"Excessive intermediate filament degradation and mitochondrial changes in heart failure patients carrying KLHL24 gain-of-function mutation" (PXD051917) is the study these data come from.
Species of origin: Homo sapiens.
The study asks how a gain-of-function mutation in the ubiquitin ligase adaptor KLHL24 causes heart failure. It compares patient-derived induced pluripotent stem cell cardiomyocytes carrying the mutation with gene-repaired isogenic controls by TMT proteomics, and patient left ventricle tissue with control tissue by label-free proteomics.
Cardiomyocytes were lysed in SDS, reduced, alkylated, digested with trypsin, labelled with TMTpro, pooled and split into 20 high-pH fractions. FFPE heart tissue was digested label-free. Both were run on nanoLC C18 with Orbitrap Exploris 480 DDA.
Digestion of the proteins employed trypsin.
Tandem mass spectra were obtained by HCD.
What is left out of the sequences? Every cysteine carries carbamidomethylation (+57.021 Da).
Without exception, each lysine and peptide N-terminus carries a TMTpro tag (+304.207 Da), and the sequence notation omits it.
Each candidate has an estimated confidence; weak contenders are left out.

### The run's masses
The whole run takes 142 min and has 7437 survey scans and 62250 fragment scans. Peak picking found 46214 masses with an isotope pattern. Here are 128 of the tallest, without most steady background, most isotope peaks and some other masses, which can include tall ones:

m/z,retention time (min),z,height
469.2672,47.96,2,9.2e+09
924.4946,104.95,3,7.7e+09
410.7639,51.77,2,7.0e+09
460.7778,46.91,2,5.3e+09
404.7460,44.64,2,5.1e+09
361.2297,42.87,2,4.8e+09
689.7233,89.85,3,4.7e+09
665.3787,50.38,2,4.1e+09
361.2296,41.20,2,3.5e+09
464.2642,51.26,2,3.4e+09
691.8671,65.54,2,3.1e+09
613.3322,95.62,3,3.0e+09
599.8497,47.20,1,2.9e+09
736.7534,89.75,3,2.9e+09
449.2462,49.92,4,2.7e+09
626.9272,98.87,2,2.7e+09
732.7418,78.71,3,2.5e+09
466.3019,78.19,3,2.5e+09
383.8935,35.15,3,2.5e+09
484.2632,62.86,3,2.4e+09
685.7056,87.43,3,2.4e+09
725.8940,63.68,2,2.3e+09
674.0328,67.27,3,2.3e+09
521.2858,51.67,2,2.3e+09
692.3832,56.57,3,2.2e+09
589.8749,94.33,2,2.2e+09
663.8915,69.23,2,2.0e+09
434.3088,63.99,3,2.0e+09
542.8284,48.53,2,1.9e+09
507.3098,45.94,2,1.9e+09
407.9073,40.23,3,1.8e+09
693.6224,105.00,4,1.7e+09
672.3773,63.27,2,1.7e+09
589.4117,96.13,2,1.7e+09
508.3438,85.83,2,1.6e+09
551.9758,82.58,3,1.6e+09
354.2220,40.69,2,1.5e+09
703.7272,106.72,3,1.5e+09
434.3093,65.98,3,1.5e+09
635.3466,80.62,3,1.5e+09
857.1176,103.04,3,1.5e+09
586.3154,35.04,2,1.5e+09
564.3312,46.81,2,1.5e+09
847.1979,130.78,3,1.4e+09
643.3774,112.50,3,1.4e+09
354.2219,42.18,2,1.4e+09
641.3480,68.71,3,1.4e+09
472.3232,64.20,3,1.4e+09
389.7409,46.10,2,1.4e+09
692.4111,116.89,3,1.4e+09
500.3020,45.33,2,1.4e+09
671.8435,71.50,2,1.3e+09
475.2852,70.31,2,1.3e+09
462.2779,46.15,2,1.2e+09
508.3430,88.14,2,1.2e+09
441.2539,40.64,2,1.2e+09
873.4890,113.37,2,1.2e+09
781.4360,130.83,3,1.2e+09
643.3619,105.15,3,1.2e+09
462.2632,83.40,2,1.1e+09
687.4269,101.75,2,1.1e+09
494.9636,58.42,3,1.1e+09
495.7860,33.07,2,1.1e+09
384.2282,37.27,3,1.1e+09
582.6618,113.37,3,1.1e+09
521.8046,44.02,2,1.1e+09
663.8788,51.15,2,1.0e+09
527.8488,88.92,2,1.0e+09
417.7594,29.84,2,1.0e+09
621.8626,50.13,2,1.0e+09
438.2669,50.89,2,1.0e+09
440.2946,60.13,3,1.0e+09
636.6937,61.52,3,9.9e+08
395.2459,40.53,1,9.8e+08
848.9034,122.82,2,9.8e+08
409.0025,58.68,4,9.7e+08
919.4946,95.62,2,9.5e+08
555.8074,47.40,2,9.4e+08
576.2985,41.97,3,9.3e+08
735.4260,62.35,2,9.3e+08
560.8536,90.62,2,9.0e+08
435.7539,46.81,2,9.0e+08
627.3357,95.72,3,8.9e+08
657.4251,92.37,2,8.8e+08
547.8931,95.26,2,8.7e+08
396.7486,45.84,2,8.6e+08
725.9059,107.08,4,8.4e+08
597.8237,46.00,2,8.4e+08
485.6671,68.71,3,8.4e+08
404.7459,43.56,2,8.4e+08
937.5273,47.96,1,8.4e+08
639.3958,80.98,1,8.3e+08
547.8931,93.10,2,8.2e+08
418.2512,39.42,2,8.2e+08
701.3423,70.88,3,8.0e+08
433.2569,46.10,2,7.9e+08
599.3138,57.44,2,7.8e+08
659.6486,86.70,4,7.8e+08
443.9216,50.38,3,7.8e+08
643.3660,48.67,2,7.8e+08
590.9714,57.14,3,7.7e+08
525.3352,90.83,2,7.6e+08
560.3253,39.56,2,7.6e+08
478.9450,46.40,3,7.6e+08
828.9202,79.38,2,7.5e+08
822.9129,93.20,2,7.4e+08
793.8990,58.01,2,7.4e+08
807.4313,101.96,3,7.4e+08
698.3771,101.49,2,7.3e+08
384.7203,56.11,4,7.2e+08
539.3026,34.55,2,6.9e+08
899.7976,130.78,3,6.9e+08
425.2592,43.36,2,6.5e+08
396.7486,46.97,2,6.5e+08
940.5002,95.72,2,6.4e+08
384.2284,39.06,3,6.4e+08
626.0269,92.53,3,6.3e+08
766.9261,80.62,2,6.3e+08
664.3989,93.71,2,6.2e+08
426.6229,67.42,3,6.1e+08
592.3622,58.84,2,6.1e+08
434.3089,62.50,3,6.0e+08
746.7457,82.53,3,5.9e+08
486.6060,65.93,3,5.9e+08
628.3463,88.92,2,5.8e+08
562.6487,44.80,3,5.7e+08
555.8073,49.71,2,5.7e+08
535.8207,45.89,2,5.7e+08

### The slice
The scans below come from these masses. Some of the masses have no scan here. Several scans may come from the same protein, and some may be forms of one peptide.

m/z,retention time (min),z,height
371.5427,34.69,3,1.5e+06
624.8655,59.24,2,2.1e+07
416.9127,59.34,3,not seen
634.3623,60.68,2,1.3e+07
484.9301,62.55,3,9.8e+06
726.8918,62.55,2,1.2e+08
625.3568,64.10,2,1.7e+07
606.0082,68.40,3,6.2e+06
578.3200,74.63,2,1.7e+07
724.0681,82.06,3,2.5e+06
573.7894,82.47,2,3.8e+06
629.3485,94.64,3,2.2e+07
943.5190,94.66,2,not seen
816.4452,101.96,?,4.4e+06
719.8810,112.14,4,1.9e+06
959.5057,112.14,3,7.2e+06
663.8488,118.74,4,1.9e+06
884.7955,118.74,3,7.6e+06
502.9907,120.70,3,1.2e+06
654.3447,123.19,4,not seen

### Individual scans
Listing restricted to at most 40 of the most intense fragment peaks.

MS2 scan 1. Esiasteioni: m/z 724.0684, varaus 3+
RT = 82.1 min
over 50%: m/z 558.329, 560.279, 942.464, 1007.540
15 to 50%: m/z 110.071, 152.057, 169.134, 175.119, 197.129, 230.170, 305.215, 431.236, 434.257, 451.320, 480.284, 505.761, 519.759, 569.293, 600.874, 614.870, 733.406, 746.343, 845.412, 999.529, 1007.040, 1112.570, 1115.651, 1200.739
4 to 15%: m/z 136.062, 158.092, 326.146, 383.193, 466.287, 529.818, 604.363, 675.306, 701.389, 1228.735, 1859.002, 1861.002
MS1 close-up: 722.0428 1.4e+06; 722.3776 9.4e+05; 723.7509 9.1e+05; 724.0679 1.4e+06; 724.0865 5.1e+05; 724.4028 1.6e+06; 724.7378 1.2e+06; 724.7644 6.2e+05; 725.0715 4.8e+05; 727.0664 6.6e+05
Peak annotations: 942.464 y9 | 558.329 b7(2+) | 560.279 y5 | 175.119 y1 | 746.343 y7 | 519.759 y10-NH3(2+) | 169.134 internal PV-CO | 1200.739 a8 | 614.870 b8(2+) | 431.236 y4 | 1115.651 b7 | 480.284 b5(2+) | 845.412 y8 | 1112.570 y11 | 305.215 cleaved tag | 197.129 internal PV | 675.306 y6 | 529.818 b6(2+) | 1228.735 b8 | 383.193 internal PVAD | 701.389 b3-NH3 | 158.092 y1-NH3
Potential peptides:
1. QRELQVGIPVADEAGQR - 99%
From: Sideroflexin-3 (SFXN3, Q9BWM7)

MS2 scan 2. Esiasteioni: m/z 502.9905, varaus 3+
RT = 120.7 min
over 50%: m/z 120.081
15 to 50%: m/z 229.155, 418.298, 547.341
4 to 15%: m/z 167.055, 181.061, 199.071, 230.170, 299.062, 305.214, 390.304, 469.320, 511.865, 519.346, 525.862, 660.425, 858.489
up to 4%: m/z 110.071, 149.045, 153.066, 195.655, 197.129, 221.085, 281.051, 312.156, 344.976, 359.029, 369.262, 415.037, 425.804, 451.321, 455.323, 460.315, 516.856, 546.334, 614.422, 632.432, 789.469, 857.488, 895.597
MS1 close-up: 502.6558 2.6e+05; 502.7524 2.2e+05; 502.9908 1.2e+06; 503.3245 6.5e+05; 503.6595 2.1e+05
Peak annotations: 229.155 y2 | 469.320 b3(2+) | 525.862 b4(2+) | 305.214 cleaved tag | 425.804 b2(2+) | 369.262 b1(2+) | 460.315 b3-H2O(2+) | 516.856 b4-H2O(2+)
Potential peptides:
1. KLSLPMPI - 90%
From: ER lumen protein-retaining receptor 3 (KDELR3, O43731)

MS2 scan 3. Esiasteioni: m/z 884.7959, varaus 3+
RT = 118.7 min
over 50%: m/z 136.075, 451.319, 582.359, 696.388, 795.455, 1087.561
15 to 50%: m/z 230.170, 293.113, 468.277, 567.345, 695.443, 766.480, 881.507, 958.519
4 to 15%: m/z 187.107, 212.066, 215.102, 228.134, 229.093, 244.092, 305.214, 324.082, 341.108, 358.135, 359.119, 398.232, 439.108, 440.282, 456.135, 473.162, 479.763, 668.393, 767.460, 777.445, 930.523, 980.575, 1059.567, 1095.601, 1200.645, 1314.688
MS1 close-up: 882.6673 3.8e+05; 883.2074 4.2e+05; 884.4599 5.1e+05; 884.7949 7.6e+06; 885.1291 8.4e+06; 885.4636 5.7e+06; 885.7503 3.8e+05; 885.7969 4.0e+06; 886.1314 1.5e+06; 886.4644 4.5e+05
Peak annotations: 795.455 b4 | 696.388 b3 | 582.359 y2 | 1087.561 b6 | 136.075 imm(Y) | 451.319 y1 | 958.519 b5 | 695.443 y3 | 468.277 b1 | 567.345 b2 | 881.507 y5 | 766.480 y4 | 293.113 internal YE | 1200.645 b7 | 229.093 internal NN | 305.214 cleaved tag | 767.460 a4 | 244.092 internal NE | 341.108 internal NED-H2O | 359.119 internal NED | 473.162 internal NNED | 1059.567 a6 | 358.135 internal NNE | 440.282 a1 | 930.523 a5 | 980.575 y6 | 1095.601 y7 | 668.393 a3 | 215.102 internal DV | 1314.688 b8 | 228.134 internal IN | 777.445 b4-H2O | 187.107 internal DV-CO
Potential peptides:
1. YVEVYEINNEDVDALMK - 99%
From: G-rich sequence factor 1 (GRSF1, Q12849)

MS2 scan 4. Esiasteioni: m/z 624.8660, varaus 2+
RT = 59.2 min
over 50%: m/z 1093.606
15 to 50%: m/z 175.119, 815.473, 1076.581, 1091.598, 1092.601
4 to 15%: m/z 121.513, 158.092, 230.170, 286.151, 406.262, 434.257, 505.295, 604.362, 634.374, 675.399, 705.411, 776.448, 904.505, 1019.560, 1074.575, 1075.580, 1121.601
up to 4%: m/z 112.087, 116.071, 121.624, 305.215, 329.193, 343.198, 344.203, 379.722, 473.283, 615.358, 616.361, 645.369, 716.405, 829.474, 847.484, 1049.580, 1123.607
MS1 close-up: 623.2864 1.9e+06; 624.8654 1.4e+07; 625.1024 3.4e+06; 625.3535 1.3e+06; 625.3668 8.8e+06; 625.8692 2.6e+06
Peak annotations: 175.119 y1 | 815.473 y8 | 434.257 b1 | 776.448 b5 | 158.092 y1-NH3 | 675.399 b4 | 604.362 b3 | 286.151 y2-NH3 | 505.295 b2 | 406.262 a1 | 305.215 cleaved tag | 112.087 imm(R-NH3) | 847.484 b6 | 473.283 y4 | 829.474 b6-H2O | 645.369 y6 | 343.198 internal AVAT
Potential peptides:
1. EAVATAVQR - 99%
From: Exocyst complex component 3 (EXOC3, O60645)

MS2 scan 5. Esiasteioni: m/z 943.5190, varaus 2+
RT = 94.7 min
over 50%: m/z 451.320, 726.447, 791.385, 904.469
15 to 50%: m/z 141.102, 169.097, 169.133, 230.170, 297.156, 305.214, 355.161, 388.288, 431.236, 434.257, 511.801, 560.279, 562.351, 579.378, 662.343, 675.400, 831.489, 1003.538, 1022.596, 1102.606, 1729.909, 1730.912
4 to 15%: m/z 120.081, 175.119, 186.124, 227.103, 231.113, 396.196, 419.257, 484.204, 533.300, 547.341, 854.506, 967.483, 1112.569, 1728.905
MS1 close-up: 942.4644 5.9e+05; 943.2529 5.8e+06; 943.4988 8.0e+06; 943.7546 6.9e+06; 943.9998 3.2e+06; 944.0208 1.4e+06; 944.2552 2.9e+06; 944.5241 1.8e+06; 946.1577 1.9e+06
Relative to scan 1, this peptide measures about 284.16 Da lighter. The peaks in common include that scan's y1, y4, y5 and y11. Shifted by that mass: that scan's b7 to 831.489 (b5 here).
Peak annotations: 560.279 y5 | 305.214 cleaved tag | 434.257 b1 | 675.400 b3 | 831.489 b5 | 431.236 y4 | 1112.569 y11 | 175.119 y1 | 547.341 b2
Potential peptides:
1. ELQVGIPVADEAGQR - 90%
From: Sideroflexin-3 (SFXN3, Q9BWM7)

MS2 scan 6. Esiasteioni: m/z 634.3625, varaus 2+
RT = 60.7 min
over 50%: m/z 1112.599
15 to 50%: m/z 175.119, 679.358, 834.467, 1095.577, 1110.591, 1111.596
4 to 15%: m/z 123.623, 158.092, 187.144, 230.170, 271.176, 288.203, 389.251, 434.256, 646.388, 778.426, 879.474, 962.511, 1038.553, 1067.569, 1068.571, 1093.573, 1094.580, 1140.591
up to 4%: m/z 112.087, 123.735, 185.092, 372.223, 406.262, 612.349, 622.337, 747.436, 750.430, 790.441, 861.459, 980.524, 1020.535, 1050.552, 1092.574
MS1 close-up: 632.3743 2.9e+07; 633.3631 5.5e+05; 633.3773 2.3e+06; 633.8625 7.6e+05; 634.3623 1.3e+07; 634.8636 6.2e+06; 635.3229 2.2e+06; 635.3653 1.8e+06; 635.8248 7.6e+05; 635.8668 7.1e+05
Peak annotations: 175.119 y1 | 679.358 b4 | 834.467 y8 | 778.426 b5 | 434.256 b1 | 158.092 y1-NH3 | 288.203 y2 | 271.176 y2-NH3 | 879.474 b6 | 646.388 y6 | 962.511 b7-H2O | 389.251 y3 | 747.436 y7 | 372.223 y3-NH3 | 980.524 b7 | 112.087 imm(R-NH3) | 861.459 b6-H2O | 622.337 b3 | 406.262 a1 | 750.430 a5
Potential peptides:
1. ESTGVTTLR - 99%
From: Solute carrier family 53 member 1 (XPR1, Q9UBH6)

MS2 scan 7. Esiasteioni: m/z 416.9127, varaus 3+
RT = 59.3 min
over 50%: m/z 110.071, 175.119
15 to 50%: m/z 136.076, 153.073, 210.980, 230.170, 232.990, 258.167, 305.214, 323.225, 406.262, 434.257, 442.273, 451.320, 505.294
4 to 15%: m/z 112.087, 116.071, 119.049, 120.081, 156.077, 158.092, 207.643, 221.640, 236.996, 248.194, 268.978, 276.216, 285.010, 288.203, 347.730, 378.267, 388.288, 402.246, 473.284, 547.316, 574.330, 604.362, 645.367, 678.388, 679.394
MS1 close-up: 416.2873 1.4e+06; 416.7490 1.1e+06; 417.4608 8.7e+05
The same neutral mass as scan 4, at another charge and at about the same time. Recurring here: that scan's b1, b2, b3, y1, y4 and y6.
Peak annotations: 175.119 y1 | 505.294 b2 | 305.214 cleaved tag | 434.257 b1 | 406.262 a1 | 112.087 imm(R-NH3) | 158.092 y1-NH3 | 604.362 b3 | 402.246 y3 | 473.284 y4 | 574.330 y5 | 645.367 y6
Potential peptides:
1. EAVATAVQR - 99%
From: Exocyst complex component 3 (EXOC3, O60645)

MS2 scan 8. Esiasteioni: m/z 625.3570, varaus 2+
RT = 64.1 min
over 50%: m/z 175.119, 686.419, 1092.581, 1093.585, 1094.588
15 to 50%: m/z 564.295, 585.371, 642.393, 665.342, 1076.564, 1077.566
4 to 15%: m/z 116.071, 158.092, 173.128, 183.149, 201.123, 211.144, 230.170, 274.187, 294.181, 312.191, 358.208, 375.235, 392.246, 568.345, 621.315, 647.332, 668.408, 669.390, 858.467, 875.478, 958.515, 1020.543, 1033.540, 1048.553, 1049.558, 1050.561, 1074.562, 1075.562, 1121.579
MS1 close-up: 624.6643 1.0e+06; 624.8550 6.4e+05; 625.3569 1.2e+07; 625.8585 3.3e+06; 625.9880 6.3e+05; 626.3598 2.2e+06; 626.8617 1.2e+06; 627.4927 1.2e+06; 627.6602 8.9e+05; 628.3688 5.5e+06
Peak annotations: 686.419 y6 | 175.119 y1 | 665.342 b4 | 564.295 b3 | 585.371 y5 | 312.191 internal TPI | 173.128 internal TV-CO | 294.181 internal TPI-H2O | 647.332 b4-H2O | 358.208 y3-NH3 | 568.345 y5-NH3 | 183.149 internal PI-CO | 274.187 y2 | 158.092 y1-NH3 | 201.123 internal TV | 875.478 b6 | 375.235 y3 | 392.246 b1 | 211.144 internal PI | 858.467 y8 | 958.515 b7-H2O | 669.390 y6-NH3 | 668.408 y6-H2O
Potential peptides:
1. SGDTPITVR - 99%
From: Sideroflexin-3 (SFXN3, Q9BWM7)

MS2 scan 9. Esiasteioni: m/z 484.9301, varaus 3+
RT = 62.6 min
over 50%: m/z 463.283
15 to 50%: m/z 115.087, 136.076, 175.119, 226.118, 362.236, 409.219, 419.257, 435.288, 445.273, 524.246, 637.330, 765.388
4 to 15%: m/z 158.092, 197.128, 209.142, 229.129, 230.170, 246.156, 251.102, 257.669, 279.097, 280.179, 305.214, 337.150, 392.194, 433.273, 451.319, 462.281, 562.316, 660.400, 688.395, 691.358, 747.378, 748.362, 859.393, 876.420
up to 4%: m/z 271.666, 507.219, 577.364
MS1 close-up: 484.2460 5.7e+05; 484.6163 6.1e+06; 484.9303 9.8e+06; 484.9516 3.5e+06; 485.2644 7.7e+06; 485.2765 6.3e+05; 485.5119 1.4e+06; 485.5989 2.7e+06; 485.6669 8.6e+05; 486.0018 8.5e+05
Peak annotations: 463.283 b2 | 409.219 y3 | 524.246 y4 | 362.236 b1 | 175.119 y1 | 637.330 y5 | 435.288 a2 | 226.118 internal PQ | 445.273 b2-H2O | 765.388 y6 | 136.076 imm(Y) | 688.395 b4 | 229.129 y2-NH3 | 305.214 cleaved tag | 876.420 y7-NH3 | 748.362 y6-NH3 | 158.092 y1-NH3 | 251.102 internal DY-CO | 246.156 y2 | 392.194 y3-NH3 | 279.097 internal DY | 660.400 a4 | 747.378 y6-H2O | 507.219 y4-NH3
Potential peptides:
1. GTPQQIDYAR - 99%
From: Far upstream element-binding protein 1 (FUBP1, Q96AE4)

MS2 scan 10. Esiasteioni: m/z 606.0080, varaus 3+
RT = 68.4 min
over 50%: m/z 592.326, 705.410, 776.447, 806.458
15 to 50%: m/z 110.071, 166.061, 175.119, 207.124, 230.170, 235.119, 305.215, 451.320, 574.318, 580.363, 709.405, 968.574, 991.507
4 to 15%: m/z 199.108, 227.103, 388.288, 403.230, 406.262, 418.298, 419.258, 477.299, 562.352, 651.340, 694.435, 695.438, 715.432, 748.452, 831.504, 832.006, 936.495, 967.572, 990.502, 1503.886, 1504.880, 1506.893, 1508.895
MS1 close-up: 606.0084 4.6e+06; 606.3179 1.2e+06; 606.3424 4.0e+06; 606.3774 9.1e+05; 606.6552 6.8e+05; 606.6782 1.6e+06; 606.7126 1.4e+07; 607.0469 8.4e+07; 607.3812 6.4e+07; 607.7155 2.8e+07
Peak annotations: 776.447 b5 | 592.326 b3 | 806.458 y4 | 705.410 b4 | 451.320 y1 | 235.119 internal PH | 207.124 internal PH-CO | 110.071 imm(H) | 305.215 cleaved tag | 574.318 b3-H2O | 580.363 y2 | 709.405 y3 | 199.108 internal PE-CO | 227.103 internal PE | 748.452 a5 | 406.262 b1 | 562.352 y2-H2O | 477.299 b2
Potential peptides:
1. TADLAPHPEEK - 99%
From: Calcium uptake protein 1, mitochondrial (MICU1, Q9BPX6)

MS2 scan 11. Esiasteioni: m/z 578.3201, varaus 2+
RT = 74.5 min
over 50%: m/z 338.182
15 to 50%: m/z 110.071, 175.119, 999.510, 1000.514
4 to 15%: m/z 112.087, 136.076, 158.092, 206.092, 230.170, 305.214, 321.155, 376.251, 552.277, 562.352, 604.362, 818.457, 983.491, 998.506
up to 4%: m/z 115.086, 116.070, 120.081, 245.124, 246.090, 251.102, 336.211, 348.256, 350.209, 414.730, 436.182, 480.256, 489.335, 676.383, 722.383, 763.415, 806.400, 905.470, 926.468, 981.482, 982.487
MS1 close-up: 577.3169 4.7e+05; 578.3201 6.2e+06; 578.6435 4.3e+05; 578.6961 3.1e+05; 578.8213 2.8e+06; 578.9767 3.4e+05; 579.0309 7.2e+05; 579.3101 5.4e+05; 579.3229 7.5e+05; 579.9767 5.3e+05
Peak annotations: 338.182 y2 | 175.119 y1 | 604.362 b3 | 136.076 imm(Y) | 818.457 b5 | 321.155 y2-NH3 | 158.092 y1-NH3 | 552.277 y4 | 376.251 b1 | 112.087 imm(R-NH3) | 305.214 cleaved tag | 348.256 a1 | 489.335 b2 | 436.182 y3-NH3
Potential peptides:
1. ALDVDYR - 98%
From: Crooked neck-like protein 1 (CRNKL1, Q9BZJ0)

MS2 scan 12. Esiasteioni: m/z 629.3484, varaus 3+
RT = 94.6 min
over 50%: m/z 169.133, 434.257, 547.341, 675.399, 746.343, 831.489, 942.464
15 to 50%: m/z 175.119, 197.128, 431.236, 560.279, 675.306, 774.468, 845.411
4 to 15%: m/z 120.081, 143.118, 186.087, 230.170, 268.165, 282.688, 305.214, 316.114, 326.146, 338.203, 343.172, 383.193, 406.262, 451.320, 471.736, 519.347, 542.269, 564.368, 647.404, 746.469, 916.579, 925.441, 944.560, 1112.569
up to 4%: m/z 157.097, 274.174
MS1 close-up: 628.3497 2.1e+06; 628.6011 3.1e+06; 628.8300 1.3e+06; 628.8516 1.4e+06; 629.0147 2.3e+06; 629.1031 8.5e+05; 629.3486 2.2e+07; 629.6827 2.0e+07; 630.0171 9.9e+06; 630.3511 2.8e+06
Same neutral mass as scan 5, at another charge and at about the same time. Shared peaks include scan 5's b1, b2, b3, b5, y1, y4, y5 and y11.
Peak annotations: 942.464 y9 | 675.399 b3 | 831.489 b5 | 169.133 internal PV-CO | 746.343 y7 | 434.257 b1 | 547.341 b2 | 560.279 y5 | 845.411 y8 | 197.128 internal PV | 431.236 y4 | 774.468 b4 | 175.119 y1 | 675.306 y6 | 647.404 a3 | 383.193 internal PVAD | 268.165 internal GIP | 471.736 y9(2+) | 406.262 a1 | 1112.569 y11 | 925.441 y9-NH3 | 305.214 cleaved tag | 316.114 internal ADE | 746.469 a4 | 542.269 y5-H2O | 519.347 a2 | 343.172 y3-NH3 | 186.087 internal GQ | 157.097 internal VG
Potential peptides:
1. ELQVGIPVADEAGQR - 99%
From: Sideroflexin-3 (SFXN3, Q9BWM7)

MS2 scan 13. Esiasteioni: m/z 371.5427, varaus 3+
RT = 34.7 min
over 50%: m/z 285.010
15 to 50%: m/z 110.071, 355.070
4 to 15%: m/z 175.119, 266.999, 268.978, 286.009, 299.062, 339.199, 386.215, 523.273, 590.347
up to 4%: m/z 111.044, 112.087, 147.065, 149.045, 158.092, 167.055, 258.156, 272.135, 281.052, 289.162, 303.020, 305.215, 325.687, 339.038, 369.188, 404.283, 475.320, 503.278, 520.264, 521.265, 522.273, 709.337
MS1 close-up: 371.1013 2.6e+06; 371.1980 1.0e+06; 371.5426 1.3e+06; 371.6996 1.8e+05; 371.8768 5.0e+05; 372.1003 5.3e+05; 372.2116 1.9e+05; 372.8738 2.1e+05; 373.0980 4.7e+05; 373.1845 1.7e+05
Peak annotations: 110.071 imm(H) | 175.119 y1 | 386.215 y3 | 523.273 y4 | 590.347 b3 | 404.283 b1 | 112.087 imm(R-NH3) | 305.215 cleaved tag | 369.188 y3-NH3 | 475.320 b2 | 272.135 y2-NH3 | 158.092 y1-NH3 | 289.162 y2 | 709.337 y6
Potential peptides:
1. VADHPNR - 99%
From: ATP-binding cassette sub-family C member 9 (ABCC9, O60706)

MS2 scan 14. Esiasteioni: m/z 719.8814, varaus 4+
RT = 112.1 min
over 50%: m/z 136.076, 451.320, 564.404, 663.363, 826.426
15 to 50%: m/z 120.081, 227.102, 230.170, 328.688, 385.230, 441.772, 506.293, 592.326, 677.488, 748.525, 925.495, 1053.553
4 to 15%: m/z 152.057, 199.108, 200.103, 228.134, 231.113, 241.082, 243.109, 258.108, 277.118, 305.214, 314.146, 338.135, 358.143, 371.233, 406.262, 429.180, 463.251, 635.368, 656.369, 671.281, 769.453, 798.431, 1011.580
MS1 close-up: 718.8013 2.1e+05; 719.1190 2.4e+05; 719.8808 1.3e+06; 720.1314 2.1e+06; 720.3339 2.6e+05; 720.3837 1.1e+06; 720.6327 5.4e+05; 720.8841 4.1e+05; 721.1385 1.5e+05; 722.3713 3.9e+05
Peak annotations: 663.363 b4 | 826.426 b5 | 136.076 imm(Y) | 451.320 y1 | 564.404 y2 | 677.488 y3 | 925.495 b6 | 120.081 imm(F) | 592.326 b3 | 227.102 internal EP | 748.525 y4 | 1053.553 b7 | 798.431 a5 | 358.143 internal PEM | 277.118 internal FE | 228.134 internal VQ | 305.214 cleaved tag | 429.180 internal PEMA | 199.108 internal EP-CO | 671.281 internal PEMANQ | 243.109 internal NQ | 258.108 internal GEA | 406.262 b1 | 314.146 internal ANQ | 200.103 internal QA | 635.368 a4
Potential peptides:
1. TGEAYVQFEEPEMANQALLK - 99%
From: G-rich sequence factor 1 (GRSF1, Q12849)

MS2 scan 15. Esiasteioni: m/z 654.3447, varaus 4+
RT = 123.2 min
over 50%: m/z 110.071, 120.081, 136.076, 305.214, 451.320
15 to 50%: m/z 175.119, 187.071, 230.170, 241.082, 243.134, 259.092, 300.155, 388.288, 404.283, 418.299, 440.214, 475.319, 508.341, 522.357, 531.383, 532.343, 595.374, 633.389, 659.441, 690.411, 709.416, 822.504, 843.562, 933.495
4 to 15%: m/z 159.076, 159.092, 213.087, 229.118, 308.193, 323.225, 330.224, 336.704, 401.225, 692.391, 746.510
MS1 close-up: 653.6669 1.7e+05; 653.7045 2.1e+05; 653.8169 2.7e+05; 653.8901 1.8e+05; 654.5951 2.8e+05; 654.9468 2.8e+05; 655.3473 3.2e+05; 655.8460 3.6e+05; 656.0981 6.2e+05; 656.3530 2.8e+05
Peak annotations: 451.320 y1 | 305.214 cleaved tag | 822.504 y5 | 508.341 y2 | 404.283 b1 | 933.495 b8 | 633.389 b4 | 690.411 b5 | 595.374 y3 | 532.343 b3 | 300.155 internal GLE | 475.319 b2 | 709.416 y4 | 692.391 y4-NH3
Potential peptides:
1. VAGTGEGGLEEMVEELNSGK - 99%
From: Drebrin-like protein (DBNL, Q9UJU6)

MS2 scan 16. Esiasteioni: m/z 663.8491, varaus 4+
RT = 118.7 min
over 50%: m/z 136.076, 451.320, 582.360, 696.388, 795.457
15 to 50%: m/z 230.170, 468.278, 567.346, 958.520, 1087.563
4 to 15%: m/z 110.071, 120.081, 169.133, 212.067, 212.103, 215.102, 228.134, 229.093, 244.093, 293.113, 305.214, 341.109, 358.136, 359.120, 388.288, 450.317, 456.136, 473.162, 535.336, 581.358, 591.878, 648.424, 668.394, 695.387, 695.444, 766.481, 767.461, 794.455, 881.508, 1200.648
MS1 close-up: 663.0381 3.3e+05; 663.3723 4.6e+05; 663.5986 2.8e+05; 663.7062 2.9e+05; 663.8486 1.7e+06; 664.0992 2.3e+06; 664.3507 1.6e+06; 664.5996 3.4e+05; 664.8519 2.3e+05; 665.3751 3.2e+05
Same neutral mass as scan 3, in a different charge state and at about the same time. Recurring here: that scan's b5, b6, b7, y1, y2, y3, y4 and y5.
Peak annotations: 451.320 y1 | 136.076 imm(Y) | 696.388 b3 | 582.360 y2 | 795.457 b4 | 1087.563 b6 | 567.346 b2 | 468.278 b1 | 958.520 b5 | 695.444 y3 | 293.113 internal YE | 305.214 cleaved tag | 244.093 internal NE | 229.093 internal NN | 1200.648 b7 | 359.120 internal NED | 881.508 y5 | 767.461 a4 | 668.394 a3 | 473.162 internal NNED | 341.109 internal NED-H2O | 215.102 internal DV | 766.481 y4 | 358.136 internal NNE | 228.134 internal IN
Potential peptides:
1. YVEVYEINNEDVDALMK - 99%
From: G-rich sequence factor 1 (GRSF1, Q12849)

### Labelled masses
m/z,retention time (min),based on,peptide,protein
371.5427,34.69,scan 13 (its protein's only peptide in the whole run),VADHPNR,ABCC9 (rests on one peptide)
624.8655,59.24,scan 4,EAVATAVQR,EXOC3
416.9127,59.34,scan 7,EAVATAVQR,EXOC3
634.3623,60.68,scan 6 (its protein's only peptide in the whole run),ESTGVTTLR,XPR1 (rests on one peptide)
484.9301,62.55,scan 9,GTPQQIDYAR,FUBP1
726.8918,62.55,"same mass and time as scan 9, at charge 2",GTPQQIDYAR,FUBP1
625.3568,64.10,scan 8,SGDTPITVR,SFXN3
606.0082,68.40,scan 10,TADLAPHPEEK,MICU1
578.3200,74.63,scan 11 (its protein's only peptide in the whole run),ALDVDYR,CRNKL1 (rests on one peptide)
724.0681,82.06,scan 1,QRELQVGIPVADEAGQR,SFXN3
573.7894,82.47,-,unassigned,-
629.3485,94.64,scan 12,ELQVGIPVADEAGQR,SFXN3
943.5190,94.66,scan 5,ELQVGIPVADEAGQR,SFXN3
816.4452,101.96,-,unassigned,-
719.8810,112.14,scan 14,TGEAYVQFEEPEMANQALLK,GRSF1
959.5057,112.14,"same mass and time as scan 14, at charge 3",TGEAYVQFEEPEMANQALLK,GRSF1
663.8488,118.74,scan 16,YVEVYEINNEDVDALMK,GRSF1
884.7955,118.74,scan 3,YVEVYEINNEDVDALMK,GRSF1
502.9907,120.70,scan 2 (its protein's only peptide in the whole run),KLSLPMPI,KDELR3 (rests on one peptide)
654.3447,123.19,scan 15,VAGTGEGGLEEMVEELNSGK,DBNL

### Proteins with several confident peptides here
- Scans 1, 5, 8 and 12: 3 peptides of Sideroflexin-3 (SFXN3, Q9BWM7). These scans cover residues 136-144 and 197-213 of its 321 residues.
- Scans 3, 14 and 16: 2 peptides of G-rich sequence factor 1 (GRSF1, Q12849). These scans cover residues 221-237 and 290-309 of its 480 residues.